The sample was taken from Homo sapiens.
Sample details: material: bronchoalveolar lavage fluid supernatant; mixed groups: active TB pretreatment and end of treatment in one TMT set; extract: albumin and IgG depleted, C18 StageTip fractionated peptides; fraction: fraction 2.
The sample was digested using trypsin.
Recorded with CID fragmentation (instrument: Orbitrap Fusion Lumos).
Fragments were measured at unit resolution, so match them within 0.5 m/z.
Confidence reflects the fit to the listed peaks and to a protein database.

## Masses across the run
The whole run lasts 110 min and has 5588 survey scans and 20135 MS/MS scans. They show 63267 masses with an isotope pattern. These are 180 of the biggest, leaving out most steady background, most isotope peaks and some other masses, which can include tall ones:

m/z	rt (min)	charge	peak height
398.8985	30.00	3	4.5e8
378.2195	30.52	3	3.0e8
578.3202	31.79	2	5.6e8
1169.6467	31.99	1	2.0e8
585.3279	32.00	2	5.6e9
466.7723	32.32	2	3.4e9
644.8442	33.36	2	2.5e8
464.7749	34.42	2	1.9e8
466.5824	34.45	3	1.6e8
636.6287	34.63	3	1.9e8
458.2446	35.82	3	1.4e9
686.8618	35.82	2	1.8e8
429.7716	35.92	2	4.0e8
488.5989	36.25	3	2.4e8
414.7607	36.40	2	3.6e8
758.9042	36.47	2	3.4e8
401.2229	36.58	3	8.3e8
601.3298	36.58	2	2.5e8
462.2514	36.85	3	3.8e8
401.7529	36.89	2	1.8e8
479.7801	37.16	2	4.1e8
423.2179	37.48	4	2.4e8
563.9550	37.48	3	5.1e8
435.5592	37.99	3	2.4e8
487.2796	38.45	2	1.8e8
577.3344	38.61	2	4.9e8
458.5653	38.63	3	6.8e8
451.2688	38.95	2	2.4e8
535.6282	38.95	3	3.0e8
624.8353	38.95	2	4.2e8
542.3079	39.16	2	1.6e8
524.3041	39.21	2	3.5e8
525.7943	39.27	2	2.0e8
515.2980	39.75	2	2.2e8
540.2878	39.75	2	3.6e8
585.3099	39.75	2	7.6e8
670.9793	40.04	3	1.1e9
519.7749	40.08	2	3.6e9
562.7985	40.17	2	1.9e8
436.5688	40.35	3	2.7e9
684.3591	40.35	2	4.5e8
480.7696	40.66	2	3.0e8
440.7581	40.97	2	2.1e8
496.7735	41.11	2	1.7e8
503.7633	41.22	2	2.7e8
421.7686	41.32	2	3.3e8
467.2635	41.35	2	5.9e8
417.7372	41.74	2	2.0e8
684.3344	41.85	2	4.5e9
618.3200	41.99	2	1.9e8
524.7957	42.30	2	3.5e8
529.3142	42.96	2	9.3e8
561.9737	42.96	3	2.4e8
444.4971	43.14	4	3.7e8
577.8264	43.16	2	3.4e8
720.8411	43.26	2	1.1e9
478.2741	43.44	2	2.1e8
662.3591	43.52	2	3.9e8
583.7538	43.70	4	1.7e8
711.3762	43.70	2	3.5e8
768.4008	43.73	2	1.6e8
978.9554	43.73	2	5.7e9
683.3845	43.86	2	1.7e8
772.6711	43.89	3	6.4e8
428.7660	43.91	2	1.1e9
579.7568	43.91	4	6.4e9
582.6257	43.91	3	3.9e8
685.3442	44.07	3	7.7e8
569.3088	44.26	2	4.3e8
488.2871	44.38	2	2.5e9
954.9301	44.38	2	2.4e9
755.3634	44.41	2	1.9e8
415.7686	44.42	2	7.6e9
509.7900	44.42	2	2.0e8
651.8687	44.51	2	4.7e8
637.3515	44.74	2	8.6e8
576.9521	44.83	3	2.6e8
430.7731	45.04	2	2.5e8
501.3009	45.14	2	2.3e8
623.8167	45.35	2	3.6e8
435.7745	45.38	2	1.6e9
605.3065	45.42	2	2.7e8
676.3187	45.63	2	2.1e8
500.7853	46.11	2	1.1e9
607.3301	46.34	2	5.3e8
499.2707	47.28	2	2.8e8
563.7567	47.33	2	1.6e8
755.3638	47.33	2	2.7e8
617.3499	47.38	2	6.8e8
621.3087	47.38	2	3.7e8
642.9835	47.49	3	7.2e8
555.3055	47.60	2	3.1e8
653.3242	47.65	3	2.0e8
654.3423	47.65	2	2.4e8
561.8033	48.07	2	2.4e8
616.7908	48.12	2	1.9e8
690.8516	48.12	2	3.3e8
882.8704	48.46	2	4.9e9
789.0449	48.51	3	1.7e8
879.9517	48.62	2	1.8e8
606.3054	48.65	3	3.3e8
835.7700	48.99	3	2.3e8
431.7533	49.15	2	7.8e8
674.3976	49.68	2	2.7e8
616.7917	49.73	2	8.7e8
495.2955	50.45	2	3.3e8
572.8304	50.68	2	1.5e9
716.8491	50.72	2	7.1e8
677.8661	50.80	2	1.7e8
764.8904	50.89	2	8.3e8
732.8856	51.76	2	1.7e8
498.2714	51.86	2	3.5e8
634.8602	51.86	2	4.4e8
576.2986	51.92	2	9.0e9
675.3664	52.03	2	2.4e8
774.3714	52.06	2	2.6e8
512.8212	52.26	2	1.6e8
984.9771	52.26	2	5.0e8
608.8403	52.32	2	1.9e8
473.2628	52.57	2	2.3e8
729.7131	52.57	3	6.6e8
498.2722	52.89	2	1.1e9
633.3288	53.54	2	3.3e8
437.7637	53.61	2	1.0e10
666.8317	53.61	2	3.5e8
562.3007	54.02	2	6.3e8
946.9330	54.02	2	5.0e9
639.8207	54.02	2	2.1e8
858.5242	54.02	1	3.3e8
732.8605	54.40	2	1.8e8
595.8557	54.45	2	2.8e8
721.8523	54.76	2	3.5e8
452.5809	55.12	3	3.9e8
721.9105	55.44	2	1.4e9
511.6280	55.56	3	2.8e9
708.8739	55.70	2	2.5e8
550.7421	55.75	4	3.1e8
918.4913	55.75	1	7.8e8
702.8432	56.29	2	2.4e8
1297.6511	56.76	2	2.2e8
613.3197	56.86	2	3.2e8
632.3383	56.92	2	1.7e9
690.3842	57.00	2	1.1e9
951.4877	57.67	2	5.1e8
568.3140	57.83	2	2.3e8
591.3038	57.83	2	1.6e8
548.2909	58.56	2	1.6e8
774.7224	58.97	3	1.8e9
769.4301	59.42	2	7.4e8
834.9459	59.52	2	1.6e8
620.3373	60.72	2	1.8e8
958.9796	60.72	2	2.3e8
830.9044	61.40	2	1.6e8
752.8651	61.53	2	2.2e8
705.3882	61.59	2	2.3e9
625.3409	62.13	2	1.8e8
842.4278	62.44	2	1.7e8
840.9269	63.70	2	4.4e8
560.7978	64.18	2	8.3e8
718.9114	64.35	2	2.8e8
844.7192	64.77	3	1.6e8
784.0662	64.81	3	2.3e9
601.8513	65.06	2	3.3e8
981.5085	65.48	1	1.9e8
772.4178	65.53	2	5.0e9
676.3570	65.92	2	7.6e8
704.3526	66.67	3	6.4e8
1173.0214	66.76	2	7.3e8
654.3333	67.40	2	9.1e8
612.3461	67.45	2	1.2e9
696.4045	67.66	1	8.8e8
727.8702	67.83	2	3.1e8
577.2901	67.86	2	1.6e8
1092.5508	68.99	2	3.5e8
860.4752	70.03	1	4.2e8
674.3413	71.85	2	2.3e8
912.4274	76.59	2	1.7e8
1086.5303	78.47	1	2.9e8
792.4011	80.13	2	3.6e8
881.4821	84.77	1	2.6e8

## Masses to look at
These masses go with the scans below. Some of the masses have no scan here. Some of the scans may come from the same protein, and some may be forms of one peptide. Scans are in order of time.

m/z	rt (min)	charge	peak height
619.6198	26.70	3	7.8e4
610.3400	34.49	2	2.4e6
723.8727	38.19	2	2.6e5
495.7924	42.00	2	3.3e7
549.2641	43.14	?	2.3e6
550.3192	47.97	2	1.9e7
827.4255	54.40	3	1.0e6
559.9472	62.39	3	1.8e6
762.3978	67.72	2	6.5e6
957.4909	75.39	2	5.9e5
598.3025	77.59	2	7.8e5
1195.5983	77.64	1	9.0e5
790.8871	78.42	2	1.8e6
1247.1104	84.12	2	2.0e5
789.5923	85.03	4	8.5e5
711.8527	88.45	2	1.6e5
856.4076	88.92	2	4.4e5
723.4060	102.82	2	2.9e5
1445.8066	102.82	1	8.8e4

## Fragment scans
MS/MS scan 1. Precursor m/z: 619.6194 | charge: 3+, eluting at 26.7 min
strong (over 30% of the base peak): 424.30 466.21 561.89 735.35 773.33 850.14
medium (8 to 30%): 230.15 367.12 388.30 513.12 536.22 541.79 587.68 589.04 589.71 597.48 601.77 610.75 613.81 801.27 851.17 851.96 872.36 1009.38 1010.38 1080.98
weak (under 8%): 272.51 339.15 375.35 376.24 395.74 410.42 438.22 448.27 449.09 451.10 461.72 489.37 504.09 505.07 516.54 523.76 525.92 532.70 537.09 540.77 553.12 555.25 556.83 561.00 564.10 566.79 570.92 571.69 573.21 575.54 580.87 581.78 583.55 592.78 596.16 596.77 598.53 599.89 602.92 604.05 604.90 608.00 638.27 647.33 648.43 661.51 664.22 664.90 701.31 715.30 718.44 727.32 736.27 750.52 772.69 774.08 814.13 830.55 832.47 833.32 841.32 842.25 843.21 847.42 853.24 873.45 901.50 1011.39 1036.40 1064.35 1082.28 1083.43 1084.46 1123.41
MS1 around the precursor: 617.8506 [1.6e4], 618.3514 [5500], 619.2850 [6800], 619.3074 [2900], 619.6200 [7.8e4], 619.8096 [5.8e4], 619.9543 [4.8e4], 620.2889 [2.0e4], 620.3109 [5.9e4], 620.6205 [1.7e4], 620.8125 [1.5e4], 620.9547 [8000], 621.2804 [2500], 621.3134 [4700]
Candidates: {"[TMT6plex]-GREC[Carbamidomethyl]DC[Carbamidomethyl]DAQC[Carbamidomethyl]K[TMT6plex]": 0.99}
Peak labels: b7++ = 561.89; b5++ = 424.30; y5+ = 850.14; y4+ = 735.35; y2+ = 536.22; parent-H2O+++ = 613.81; y6+ = 1010.38; y5+ isotope = 851.17; b4++ = 367.12; b8++ = 597.48; y1+ = 376.24; y4+ isotope = 736.27; y3+ = 664.22; b5+ = 847.42; y6+ isotope = 1011.39; y2+ isotope = 537.09

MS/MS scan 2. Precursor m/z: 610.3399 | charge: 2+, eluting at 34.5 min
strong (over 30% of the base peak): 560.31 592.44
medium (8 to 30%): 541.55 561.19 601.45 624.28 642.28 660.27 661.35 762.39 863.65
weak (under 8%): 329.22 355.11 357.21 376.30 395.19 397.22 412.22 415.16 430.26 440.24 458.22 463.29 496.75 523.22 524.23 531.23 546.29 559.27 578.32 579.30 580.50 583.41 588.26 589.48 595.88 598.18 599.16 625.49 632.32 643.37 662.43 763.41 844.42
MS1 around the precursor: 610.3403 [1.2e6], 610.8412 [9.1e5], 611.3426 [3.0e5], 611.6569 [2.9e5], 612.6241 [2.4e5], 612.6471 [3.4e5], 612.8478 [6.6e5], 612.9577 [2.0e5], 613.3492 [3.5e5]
Candidates: {"AGVETTTPSK[TMT6plex]": 0.99}
Peak labels: y3+ = 560.31; b7-H2O+ = 642.28; y4+ = 661.35; parent-H2O++ = 601.45; b7+ = 660.27; y3+ isotope = 561.19; y5+ = 762.39; y6+ = 863.65; b6+ = 559.27; b5-H2O+ = 440.24; b5+ = 458.22; y7++ = 496.75; y1+ = 376.30; b4+ = 357.21; a7+ = 632.32; y4+ isotope = 662.43; y5+ isotope = 763.41

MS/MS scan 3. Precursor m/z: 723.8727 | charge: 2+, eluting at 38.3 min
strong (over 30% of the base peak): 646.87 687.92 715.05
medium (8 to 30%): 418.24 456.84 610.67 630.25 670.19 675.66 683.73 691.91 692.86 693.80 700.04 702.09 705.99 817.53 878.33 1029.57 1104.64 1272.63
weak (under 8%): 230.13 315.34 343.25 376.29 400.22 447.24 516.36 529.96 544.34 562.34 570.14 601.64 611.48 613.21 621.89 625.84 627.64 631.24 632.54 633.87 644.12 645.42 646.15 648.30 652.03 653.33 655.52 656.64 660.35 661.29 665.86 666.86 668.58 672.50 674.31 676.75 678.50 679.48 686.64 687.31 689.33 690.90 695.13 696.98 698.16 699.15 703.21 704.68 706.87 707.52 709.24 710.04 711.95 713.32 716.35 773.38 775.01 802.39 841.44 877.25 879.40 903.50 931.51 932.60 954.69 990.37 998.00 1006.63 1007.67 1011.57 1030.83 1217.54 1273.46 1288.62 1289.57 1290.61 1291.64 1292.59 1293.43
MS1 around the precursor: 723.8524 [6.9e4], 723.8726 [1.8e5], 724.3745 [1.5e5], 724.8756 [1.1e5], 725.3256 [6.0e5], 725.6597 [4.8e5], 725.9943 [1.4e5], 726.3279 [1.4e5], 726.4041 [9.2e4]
Candidates: {"[TMT6plex]-INSTATPDQDR": 0.99}
Peak labels: parent-H2O++ = 715.05; b8+ = 1029.57; y3+ = 418.24; b6+ = 817.53; y10+ = 1104.64; b10+ = 1272.63; y5+ = 630.25; b5+ = 716.35; b4+ = 645.42; b1+ = 343.25; y6-H2O+ = 713.32; b10+ isotope = 1273.46; y9+ = 990.37; a1+ = 315.34; b3+ = 544.34; y3-H2O+ = 400.22; a3+ = 516.36; y7+ = 802.39; y5+ isotope = 631.24; b8-H2O+ = 1011.57

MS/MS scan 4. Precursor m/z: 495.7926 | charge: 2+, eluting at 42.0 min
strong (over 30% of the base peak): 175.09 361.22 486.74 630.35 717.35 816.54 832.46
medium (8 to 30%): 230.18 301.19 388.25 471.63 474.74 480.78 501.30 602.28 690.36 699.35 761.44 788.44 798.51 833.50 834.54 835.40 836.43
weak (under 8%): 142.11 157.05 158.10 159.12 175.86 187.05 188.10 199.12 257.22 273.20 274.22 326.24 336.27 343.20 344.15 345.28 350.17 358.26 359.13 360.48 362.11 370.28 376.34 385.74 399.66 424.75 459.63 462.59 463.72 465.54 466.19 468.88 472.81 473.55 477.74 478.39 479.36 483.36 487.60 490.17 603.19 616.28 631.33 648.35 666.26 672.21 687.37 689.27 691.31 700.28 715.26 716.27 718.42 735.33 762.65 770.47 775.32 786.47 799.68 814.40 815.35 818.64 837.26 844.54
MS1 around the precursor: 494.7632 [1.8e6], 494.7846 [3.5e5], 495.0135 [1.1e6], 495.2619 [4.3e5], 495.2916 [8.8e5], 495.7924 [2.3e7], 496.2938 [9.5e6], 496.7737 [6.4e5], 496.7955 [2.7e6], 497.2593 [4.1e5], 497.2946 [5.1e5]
Candidates: {"[TMT6plex]-ASLESVR": 0.75}
Peak labels: b4+ = 630.35; y3+ = 361.22; b5+ = 717.35; parent-H2O++ = 486.74; b6+ = 816.54; y1+ = 175.09; b5-H2O+ = 699.35; b6-H2O+ = 798.51; y6+ = 690.36; b1+ = 301.19; b2+ = 388.25; a6+ = 788.44; b3+ = 501.30; y1-NH3+ = 158.10; y3-NH3+ = 344.15; a1+ = 273.20; y2-NH3+ = 257.22; y2+ = 274.22; b4+ isotope = 631.33; y4+ = 490.17; b5+ isotope = 718.42; b3-H2O+ = 483.36; y3+ isotope = 362.11; y3-H2O+ = 343.20; b5-H2O+ isotope = 700.28; b6-H2O+ isotope = 799.68; y6+ isotope = 691.31

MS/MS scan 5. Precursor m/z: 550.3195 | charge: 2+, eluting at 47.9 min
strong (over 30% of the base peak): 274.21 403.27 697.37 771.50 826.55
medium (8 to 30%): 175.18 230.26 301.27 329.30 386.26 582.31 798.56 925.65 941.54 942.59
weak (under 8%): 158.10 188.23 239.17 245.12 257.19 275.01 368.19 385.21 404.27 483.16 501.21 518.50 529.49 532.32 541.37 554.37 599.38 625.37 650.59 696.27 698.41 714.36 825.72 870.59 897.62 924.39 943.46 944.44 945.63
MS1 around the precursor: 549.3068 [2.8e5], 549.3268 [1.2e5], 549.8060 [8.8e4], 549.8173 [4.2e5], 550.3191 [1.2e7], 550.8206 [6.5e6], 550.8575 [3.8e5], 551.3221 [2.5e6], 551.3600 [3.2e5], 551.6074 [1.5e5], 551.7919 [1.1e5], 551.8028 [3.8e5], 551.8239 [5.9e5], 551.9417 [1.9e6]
Candidates: {"[TMT6plex]-VGPVDEVR": 0.99}
Peak labels: b6+ = 826.55; b5+ = 697.37; y2+ = 274.21; y3+ = 403.27; y7+ = 771.50; b7+ = 925.65; b1+ = 329.30; b4+ = 582.31; b2+ = 386.26; y1+ = 175.18; a1+ = 301.27; a6+ = 798.56; y6+ = 714.36; b5+ isotope = 698.41; parent-H2O++ = 541.37; y2-NH3+ = 257.19; y3-H2O+ = 385.21; y3+ isotope = 404.27; a7+ = 897.62; y4+ = 518.50

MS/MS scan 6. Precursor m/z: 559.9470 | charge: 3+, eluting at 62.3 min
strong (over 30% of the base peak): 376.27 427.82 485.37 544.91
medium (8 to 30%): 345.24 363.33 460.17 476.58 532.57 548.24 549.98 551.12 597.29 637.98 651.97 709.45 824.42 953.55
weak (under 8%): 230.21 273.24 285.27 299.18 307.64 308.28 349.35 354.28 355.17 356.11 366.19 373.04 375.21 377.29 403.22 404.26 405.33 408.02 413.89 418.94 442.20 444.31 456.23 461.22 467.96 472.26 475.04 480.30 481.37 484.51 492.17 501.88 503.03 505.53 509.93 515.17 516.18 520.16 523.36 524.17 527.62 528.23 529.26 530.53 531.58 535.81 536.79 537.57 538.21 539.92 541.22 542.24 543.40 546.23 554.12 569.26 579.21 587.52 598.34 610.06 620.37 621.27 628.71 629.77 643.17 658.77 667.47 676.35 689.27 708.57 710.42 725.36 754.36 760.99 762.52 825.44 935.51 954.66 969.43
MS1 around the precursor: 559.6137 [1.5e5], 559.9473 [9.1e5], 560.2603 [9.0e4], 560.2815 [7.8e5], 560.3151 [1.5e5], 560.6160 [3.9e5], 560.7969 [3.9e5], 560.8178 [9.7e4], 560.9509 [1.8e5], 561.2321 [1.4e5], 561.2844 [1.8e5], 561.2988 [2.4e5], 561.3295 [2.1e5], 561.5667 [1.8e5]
Candidates: {"[TMT6plex]-N[Deamidated]DHQEDFWK[TMT6plex]": 0.99}
Peak labels: b6++ = 485.37; y1+ = 376.27; b5++ = 427.82; b4++ = 363.33; b3+ = 597.29; y3+ = 709.45; y4+ = 824.42; b8++ = 651.97; y5+ = 953.55; b7-H2O++ = 549.98; b1+ = 345.24; b2+ = 460.17; y8++ = 667.47; y3+ isotope = 710.42; y4+ isotope = 825.44; b2-H2O+ = 442.20; y6++ = 541.22; y1+ isotope = 377.29; b3+ isotope = 598.34; y7++ = 610.06; b3++ = 299.18; b4+ = 725.36; y5+ isotope = 954.66; b2+ isotope = 461.22

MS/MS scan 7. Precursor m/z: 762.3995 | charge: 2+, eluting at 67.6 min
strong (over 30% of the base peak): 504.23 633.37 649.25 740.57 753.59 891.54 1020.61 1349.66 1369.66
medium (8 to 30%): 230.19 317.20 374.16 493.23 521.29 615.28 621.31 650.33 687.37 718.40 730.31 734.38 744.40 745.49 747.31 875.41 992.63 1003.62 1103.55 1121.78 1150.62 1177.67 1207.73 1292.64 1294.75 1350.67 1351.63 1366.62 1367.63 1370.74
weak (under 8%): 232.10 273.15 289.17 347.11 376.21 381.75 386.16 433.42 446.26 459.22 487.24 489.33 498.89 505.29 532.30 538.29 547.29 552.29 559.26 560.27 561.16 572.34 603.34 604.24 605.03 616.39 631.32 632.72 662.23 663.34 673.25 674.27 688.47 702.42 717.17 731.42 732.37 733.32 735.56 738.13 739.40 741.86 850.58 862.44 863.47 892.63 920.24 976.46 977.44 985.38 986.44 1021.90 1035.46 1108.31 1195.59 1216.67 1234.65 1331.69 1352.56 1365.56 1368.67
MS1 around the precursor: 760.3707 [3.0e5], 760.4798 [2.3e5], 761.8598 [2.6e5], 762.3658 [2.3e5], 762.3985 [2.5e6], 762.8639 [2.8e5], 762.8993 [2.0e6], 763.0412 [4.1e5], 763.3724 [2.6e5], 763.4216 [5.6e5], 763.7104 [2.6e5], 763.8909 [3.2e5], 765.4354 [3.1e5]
Candidates: {"[TMT6plex]-SGFQIEETIDR": 0.99}
Peak labels: b10+ = 1349.66; b4+ = 649.25; parent-H2O++ = 753.59; b6+ = 891.54; b7+ = 1020.61; y4+ = 504.23; y5+ = 633.37; b5-H2O+ or y6-H2O+ = 744.40; y10+ = 1207.73; b10+ isotope = 1350.67; b3+ = 521.29; b8+ = 1121.78; y8+ = 1003.62; y7+ = 875.41; y5-H2O+ = 615.28; a3+ = 493.23; a7+ = 992.63; a4+ = 621.31; y9+ = 1150.62; b8-H2O+ = 1103.55; b1+ = 317.20; b4+ isotope = 650.33; b2+ = 374.16; b9+ = 1234.65; y2-NH3+ = 273.15; b4-H2O+ = 631.32; b9-H2O+ = 1216.67; b6+ isotope = 892.63; b10-H2O+ = 1331.69; y4+ isotope = 505.29; y4-NH3+ = 487.24; a1+ = 289.17; y3-NH3+ = 386.16

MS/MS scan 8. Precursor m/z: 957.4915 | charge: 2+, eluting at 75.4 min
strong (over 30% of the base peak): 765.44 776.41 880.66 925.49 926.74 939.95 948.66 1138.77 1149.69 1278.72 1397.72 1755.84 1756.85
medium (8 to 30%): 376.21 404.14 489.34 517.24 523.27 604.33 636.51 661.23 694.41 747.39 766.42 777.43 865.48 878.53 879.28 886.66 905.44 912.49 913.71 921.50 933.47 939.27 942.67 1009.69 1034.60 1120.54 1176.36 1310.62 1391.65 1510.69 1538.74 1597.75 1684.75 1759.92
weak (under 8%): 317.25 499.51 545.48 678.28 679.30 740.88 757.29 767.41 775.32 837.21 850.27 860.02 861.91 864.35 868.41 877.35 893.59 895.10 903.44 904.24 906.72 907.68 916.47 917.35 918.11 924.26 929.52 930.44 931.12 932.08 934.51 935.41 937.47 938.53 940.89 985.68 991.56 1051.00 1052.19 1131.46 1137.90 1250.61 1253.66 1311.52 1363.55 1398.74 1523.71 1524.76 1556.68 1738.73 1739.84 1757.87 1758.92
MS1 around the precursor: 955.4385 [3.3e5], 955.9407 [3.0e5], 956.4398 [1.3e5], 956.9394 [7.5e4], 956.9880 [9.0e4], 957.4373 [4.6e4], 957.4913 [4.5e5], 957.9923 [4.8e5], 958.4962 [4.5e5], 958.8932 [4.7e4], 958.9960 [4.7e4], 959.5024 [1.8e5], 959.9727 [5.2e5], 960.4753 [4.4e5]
Candidates: {"[TMT6plex]-SSLSGDEEDELFK[TMT6plex]": 0.99}
Peak labels: b6+ = 776.41; b9+ = 1149.69; y4+ = 765.44; y7+ = 1138.77; parent-H2O++ = 948.66; b10+ = 1278.72; y10+ = 1397.72; y5+ = 880.66; y3+ = 636.51; y2+ = 523.27; b11+ = 1391.65; b7+ = 905.44; y1+ or a2+ = 376.21; b12+ = 1538.74; y6+ = 1009.69; y9+ = 1310.62; y12+ = 1597.75; b3+ = 517.24; b8+ = 1034.60; b4+ = 604.33; y11+ = 1510.69; y7-H2O+ = 1120.54; b2+ = 404.14; a3+ = 489.34; y4+ isotope = 766.42; b5+ = 661.23; b6+ isotope = 777.43; y8+ = 1253.66; b9-H2O+ = 1131.46; y10+ isotope = 1398.74; b1+ = 317.25; a10+ = 1250.61; y6-H2O+ = 991.56; y9+ isotope = 1311.52; b3-H2O+ = 499.51

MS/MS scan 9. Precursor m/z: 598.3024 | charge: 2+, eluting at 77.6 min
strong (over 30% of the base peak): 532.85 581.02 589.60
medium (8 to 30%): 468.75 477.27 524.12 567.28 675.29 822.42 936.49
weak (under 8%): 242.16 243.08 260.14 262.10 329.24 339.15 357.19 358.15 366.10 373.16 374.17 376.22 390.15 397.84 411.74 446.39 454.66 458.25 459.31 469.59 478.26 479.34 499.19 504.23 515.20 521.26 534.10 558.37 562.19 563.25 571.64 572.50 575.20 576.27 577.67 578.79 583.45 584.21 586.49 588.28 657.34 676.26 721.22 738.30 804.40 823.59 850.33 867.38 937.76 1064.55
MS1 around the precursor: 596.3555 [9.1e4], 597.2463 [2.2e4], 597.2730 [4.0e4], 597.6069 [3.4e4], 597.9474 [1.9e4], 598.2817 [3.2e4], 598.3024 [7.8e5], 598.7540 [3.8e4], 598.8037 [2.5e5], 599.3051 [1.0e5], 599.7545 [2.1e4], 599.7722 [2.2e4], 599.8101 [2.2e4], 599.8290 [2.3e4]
Candidates: {"[TMT6plex]-VEGC[Carbamidomethyl]FNQL": 0.99}
Peak labels: parent-H2O++ = 589.60; b4+ = 675.29; b5+ = 822.42; b6+ = 936.49; b1+ = 329.24; y2-NH3+ = 243.08; y3-NH3+ = 357.19; b2+ = 458.25; y4-NH3+ = 504.23; y3+ = 374.17; b4+ isotope = 676.26; b5+ isotope = 823.59; y7+ = 867.38; y2+ = 260.14; b3+ = 515.20; y2-H2O+ = 242.16; y4+ = 521.26; b2+ isotope = 459.31; y3-NH3+ isotope = 358.15

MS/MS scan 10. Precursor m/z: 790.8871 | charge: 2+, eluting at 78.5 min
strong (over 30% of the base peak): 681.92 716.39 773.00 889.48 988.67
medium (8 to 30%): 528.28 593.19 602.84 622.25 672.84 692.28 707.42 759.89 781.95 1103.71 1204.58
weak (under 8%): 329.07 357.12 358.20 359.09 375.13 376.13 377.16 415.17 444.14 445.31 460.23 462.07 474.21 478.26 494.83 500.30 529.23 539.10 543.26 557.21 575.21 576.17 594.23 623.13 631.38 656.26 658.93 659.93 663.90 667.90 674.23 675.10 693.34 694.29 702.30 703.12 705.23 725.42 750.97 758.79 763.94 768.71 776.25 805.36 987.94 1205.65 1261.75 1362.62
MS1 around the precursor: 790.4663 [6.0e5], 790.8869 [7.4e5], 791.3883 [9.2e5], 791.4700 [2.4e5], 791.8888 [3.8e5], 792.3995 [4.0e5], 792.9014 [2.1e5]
Candidates: {"[TMT6plex]-EGC[Carbamidomethyl]EAIVDTGTSL": 0.99}
Peak labels: b7+ = 988.67; b6+ = 889.48; parent-H2O++ = 781.95; y6+ = 593.19; y7+ = 692.28; b8+ = 1103.71; b9+ = 1204.58; y6-H2O+ = 575.21; b5+ = 776.25; y5+ = 478.26; y7-H2O+ = 674.23; b10+ = 1261.75; y5-H2O+ = 460.23; y6+ isotope = 594.23; y7+ isotope = 693.34; b9+ isotope = 1205.65; y7-H2O+ isotope = 675.10

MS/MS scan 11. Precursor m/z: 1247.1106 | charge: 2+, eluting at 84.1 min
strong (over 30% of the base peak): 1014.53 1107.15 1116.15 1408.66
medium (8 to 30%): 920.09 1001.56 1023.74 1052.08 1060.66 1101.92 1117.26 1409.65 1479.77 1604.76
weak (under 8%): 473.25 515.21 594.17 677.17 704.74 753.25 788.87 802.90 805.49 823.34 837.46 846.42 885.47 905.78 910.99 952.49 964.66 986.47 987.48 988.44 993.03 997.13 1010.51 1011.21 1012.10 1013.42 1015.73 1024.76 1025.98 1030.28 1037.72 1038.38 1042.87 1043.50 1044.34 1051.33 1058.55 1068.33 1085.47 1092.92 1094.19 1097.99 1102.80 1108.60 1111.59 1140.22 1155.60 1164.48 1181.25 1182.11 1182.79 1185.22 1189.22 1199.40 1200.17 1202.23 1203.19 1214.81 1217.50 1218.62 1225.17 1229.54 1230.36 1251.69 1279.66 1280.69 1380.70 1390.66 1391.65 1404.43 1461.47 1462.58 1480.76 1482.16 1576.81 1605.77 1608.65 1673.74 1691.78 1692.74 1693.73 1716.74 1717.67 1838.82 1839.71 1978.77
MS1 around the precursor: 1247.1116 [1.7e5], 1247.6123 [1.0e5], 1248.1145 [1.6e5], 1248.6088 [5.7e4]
Candidates: {"[TMT6plex]-ERPGSEEPPAEPVSFYTQPF": 0.99}
Peak labels: b18++ = 1116.15; b7+ = 1014.53; b18-H2O++ = 1107.15; b11+ = 1408.66; y13+ = 1479.77; b16++ = 1001.56; b17++ = 1052.08; b13+ = 1604.76; b15++ = 920.09; b11+ isotope = 1409.65; b6+ = 885.47; b10+ = 1279.66; y9+ = 1085.47; b15+ = 1838.82; b13++ = 802.90; y13+ isotope = 1480.76; a7+ = 986.47; b14+ = 1691.78; b14++ = 846.42; b13+ isotope = 1605.77; b10+ isotope = 1280.69; b14+ isotope = 1692.74; y8+ = 988.44; b8+ = 1111.59; b2+ = 515.21; a13+ = 1576.81; b15+ isotope = 1839.71

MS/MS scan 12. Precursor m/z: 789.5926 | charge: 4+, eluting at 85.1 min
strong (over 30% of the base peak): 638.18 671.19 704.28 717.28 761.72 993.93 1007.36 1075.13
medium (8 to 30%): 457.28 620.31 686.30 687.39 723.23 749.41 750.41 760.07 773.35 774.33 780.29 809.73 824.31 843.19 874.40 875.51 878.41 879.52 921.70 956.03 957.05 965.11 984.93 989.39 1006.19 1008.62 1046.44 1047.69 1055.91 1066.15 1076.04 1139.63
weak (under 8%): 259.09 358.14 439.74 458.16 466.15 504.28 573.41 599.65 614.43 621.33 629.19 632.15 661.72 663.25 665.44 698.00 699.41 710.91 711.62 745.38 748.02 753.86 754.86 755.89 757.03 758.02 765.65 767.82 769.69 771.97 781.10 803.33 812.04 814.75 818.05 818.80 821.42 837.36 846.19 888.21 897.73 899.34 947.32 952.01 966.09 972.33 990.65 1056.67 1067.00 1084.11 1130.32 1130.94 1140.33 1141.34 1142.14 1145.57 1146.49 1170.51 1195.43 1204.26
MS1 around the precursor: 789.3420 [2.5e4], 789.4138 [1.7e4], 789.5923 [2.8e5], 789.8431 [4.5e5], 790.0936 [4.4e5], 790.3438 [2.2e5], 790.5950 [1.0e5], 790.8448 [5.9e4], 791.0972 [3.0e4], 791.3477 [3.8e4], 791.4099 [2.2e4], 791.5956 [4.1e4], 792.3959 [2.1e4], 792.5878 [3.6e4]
Candidates: unassigned

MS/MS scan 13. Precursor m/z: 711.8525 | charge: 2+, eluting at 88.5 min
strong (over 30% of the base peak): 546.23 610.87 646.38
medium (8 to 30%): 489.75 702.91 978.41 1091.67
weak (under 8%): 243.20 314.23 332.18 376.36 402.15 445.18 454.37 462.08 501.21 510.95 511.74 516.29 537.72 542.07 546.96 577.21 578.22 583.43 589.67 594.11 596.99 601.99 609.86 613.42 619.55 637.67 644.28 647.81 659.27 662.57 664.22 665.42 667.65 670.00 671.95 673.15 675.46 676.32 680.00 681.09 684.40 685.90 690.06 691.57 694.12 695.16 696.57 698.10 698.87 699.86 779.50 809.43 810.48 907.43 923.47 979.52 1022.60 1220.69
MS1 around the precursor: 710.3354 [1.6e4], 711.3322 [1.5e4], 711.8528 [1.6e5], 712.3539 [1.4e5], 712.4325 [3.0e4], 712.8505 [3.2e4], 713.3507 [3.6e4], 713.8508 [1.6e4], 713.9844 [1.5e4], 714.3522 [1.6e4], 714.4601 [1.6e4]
Candidates: {"[TMT6plex]-DTMSDQALEAL": 0.99}
Peak labels: b4-H2O+ = 646.38; b7+ = 978.41; b8+ = 1091.67; parent-H2O++ = 702.91; b6+ = 907.43; y3-H2O+ = 314.23; b3+ = 577.21; b9+ = 1220.69; b7+ isotope = 979.52; b3+ isotope = 578.22

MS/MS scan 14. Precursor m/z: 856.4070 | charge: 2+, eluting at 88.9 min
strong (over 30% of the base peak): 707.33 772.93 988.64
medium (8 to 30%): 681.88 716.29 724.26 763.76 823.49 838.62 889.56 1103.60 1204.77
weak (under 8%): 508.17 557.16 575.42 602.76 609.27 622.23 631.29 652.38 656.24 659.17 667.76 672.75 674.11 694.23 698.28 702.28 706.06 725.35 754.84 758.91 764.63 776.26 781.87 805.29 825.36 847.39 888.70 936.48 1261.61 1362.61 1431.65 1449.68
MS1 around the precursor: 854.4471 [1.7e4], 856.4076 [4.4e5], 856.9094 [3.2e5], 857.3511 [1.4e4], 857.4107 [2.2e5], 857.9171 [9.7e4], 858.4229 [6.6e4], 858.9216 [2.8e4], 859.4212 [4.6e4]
Compared with scan 10, the neutral mass is about 131.04 Da heavier. The peaks in common include that scan's b5+, b6+, b7+, b8+, b9+ and b10+. Moved by the same mass: scan 10's y5+ to 609.27 (y6+ here), y6+ to 724.26 (y7+ here), y7+ to 823.49 (y8+ here).
Candidates: {"[TMT6plex]-EGC[Carbamidomethyl]EAIVDTGTSLM": 0.99}
Peak labels: b7+ = 988.64; b6+ = 889.56; y8+ = 823.49; y7+ = 724.26; b9+ = 1204.77; b8+ = 1103.60; y7+ isotope = 725.35; y6+ = 609.27; b5+ = 776.26; b11+ = 1362.61; y5+ = 508.17; b12+ = 1449.68; y9+ = 936.48; b10+ = 1261.61

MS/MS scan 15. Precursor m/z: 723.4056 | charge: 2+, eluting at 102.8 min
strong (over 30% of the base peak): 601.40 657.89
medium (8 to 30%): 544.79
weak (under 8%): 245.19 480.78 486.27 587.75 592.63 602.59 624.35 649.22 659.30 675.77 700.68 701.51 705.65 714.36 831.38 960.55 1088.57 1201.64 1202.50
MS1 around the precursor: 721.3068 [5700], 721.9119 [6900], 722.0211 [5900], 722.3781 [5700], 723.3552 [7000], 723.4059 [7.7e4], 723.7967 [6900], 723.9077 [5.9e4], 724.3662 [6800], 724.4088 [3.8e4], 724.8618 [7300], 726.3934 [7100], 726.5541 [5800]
Candidates: {"[TMT6plex]-ETSGNLEQLLL": 0.90}
Peak labels: b8++ or y10++ = 544.79; b8+ = 1088.57; b7+ = 960.55; parent-H2O++ = 714.36; b9+ = 1201.64; b6+ = 831.38; y2+ = 245.19; b9+ isotope = 1202.50; y4+ = 486.27

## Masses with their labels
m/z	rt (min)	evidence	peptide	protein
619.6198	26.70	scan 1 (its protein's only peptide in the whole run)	[TMT6plex]-GREC[Carbamidomethyl]DC[Carbamidomethyl]DAQC[Carbamidomethyl]K[TMT6plex]	PRG4 (rests on one peptide)
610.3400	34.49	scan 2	AGVETTTPSK[TMT6plex]	IGLC2 (or a close relative)
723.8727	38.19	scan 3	[TMT6plex]-INSTATPDQDR	SLK
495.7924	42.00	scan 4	[TMT6plex]-ASLESVR (uncertain)	-
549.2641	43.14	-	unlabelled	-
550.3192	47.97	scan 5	[TMT6plex]-VGPVDEVR	CTSD
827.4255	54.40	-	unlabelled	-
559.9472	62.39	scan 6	[TMT6plex]-N[Deamidated]DHQEDFWK[TMT6plex]	RNPEP
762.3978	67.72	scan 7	[TMT6plex]-SGFQIEETIDR	ANXA5
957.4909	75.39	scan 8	[TMT6plex]-SSLSGDEEDELFK[TMT6plex]	FKBP15
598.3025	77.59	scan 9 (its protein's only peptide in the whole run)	[TMT6plex]-VEGC[Carbamidomethyl]FNQL	TSPAN1 (rests on one peptide)
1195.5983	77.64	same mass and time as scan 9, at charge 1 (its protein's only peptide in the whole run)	[TMT6plex]-VEGC[Carbamidomethyl]FNQL	TSPAN1 (rests on one peptide)
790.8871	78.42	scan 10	[TMT6plex]-EGC[Carbamidomethyl]EAIVDTGTSL	CTSD
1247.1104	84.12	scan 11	[TMT6plex]-ERPGSEEPPAEPVSFYTQPF	RNPEP
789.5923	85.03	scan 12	unlabelled	-
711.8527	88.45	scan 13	[TMT6plex]-DTMSDQALEAL	CAST
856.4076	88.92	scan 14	[TMT6plex]-EGC[Carbamidomethyl]EAIVDTGTSLM	CTSD
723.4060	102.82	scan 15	[TMT6plex]-ETSGNLEQLLL	ANXA5
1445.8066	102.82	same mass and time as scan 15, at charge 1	[TMT6plex]-ETSGNLEQLLL	ANXA5

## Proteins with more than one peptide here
- Scans 5, 10 and 14: 3 peptides of Cathepsin D (CTSD, P07339). These scans cover residues 288-309 of its 412 residues.
- Scans 6 and 11: 2 peptides of Aminopeptidase B (RNPEP, Q9H4A4). These scans cover residues 96-115 and 582-590 of its 650 residues.
- Scans 7 and 15: 2 peptides of Annexin A5 (ANXA5, P08758). These scans cover residues 217-238 of its 320 residues.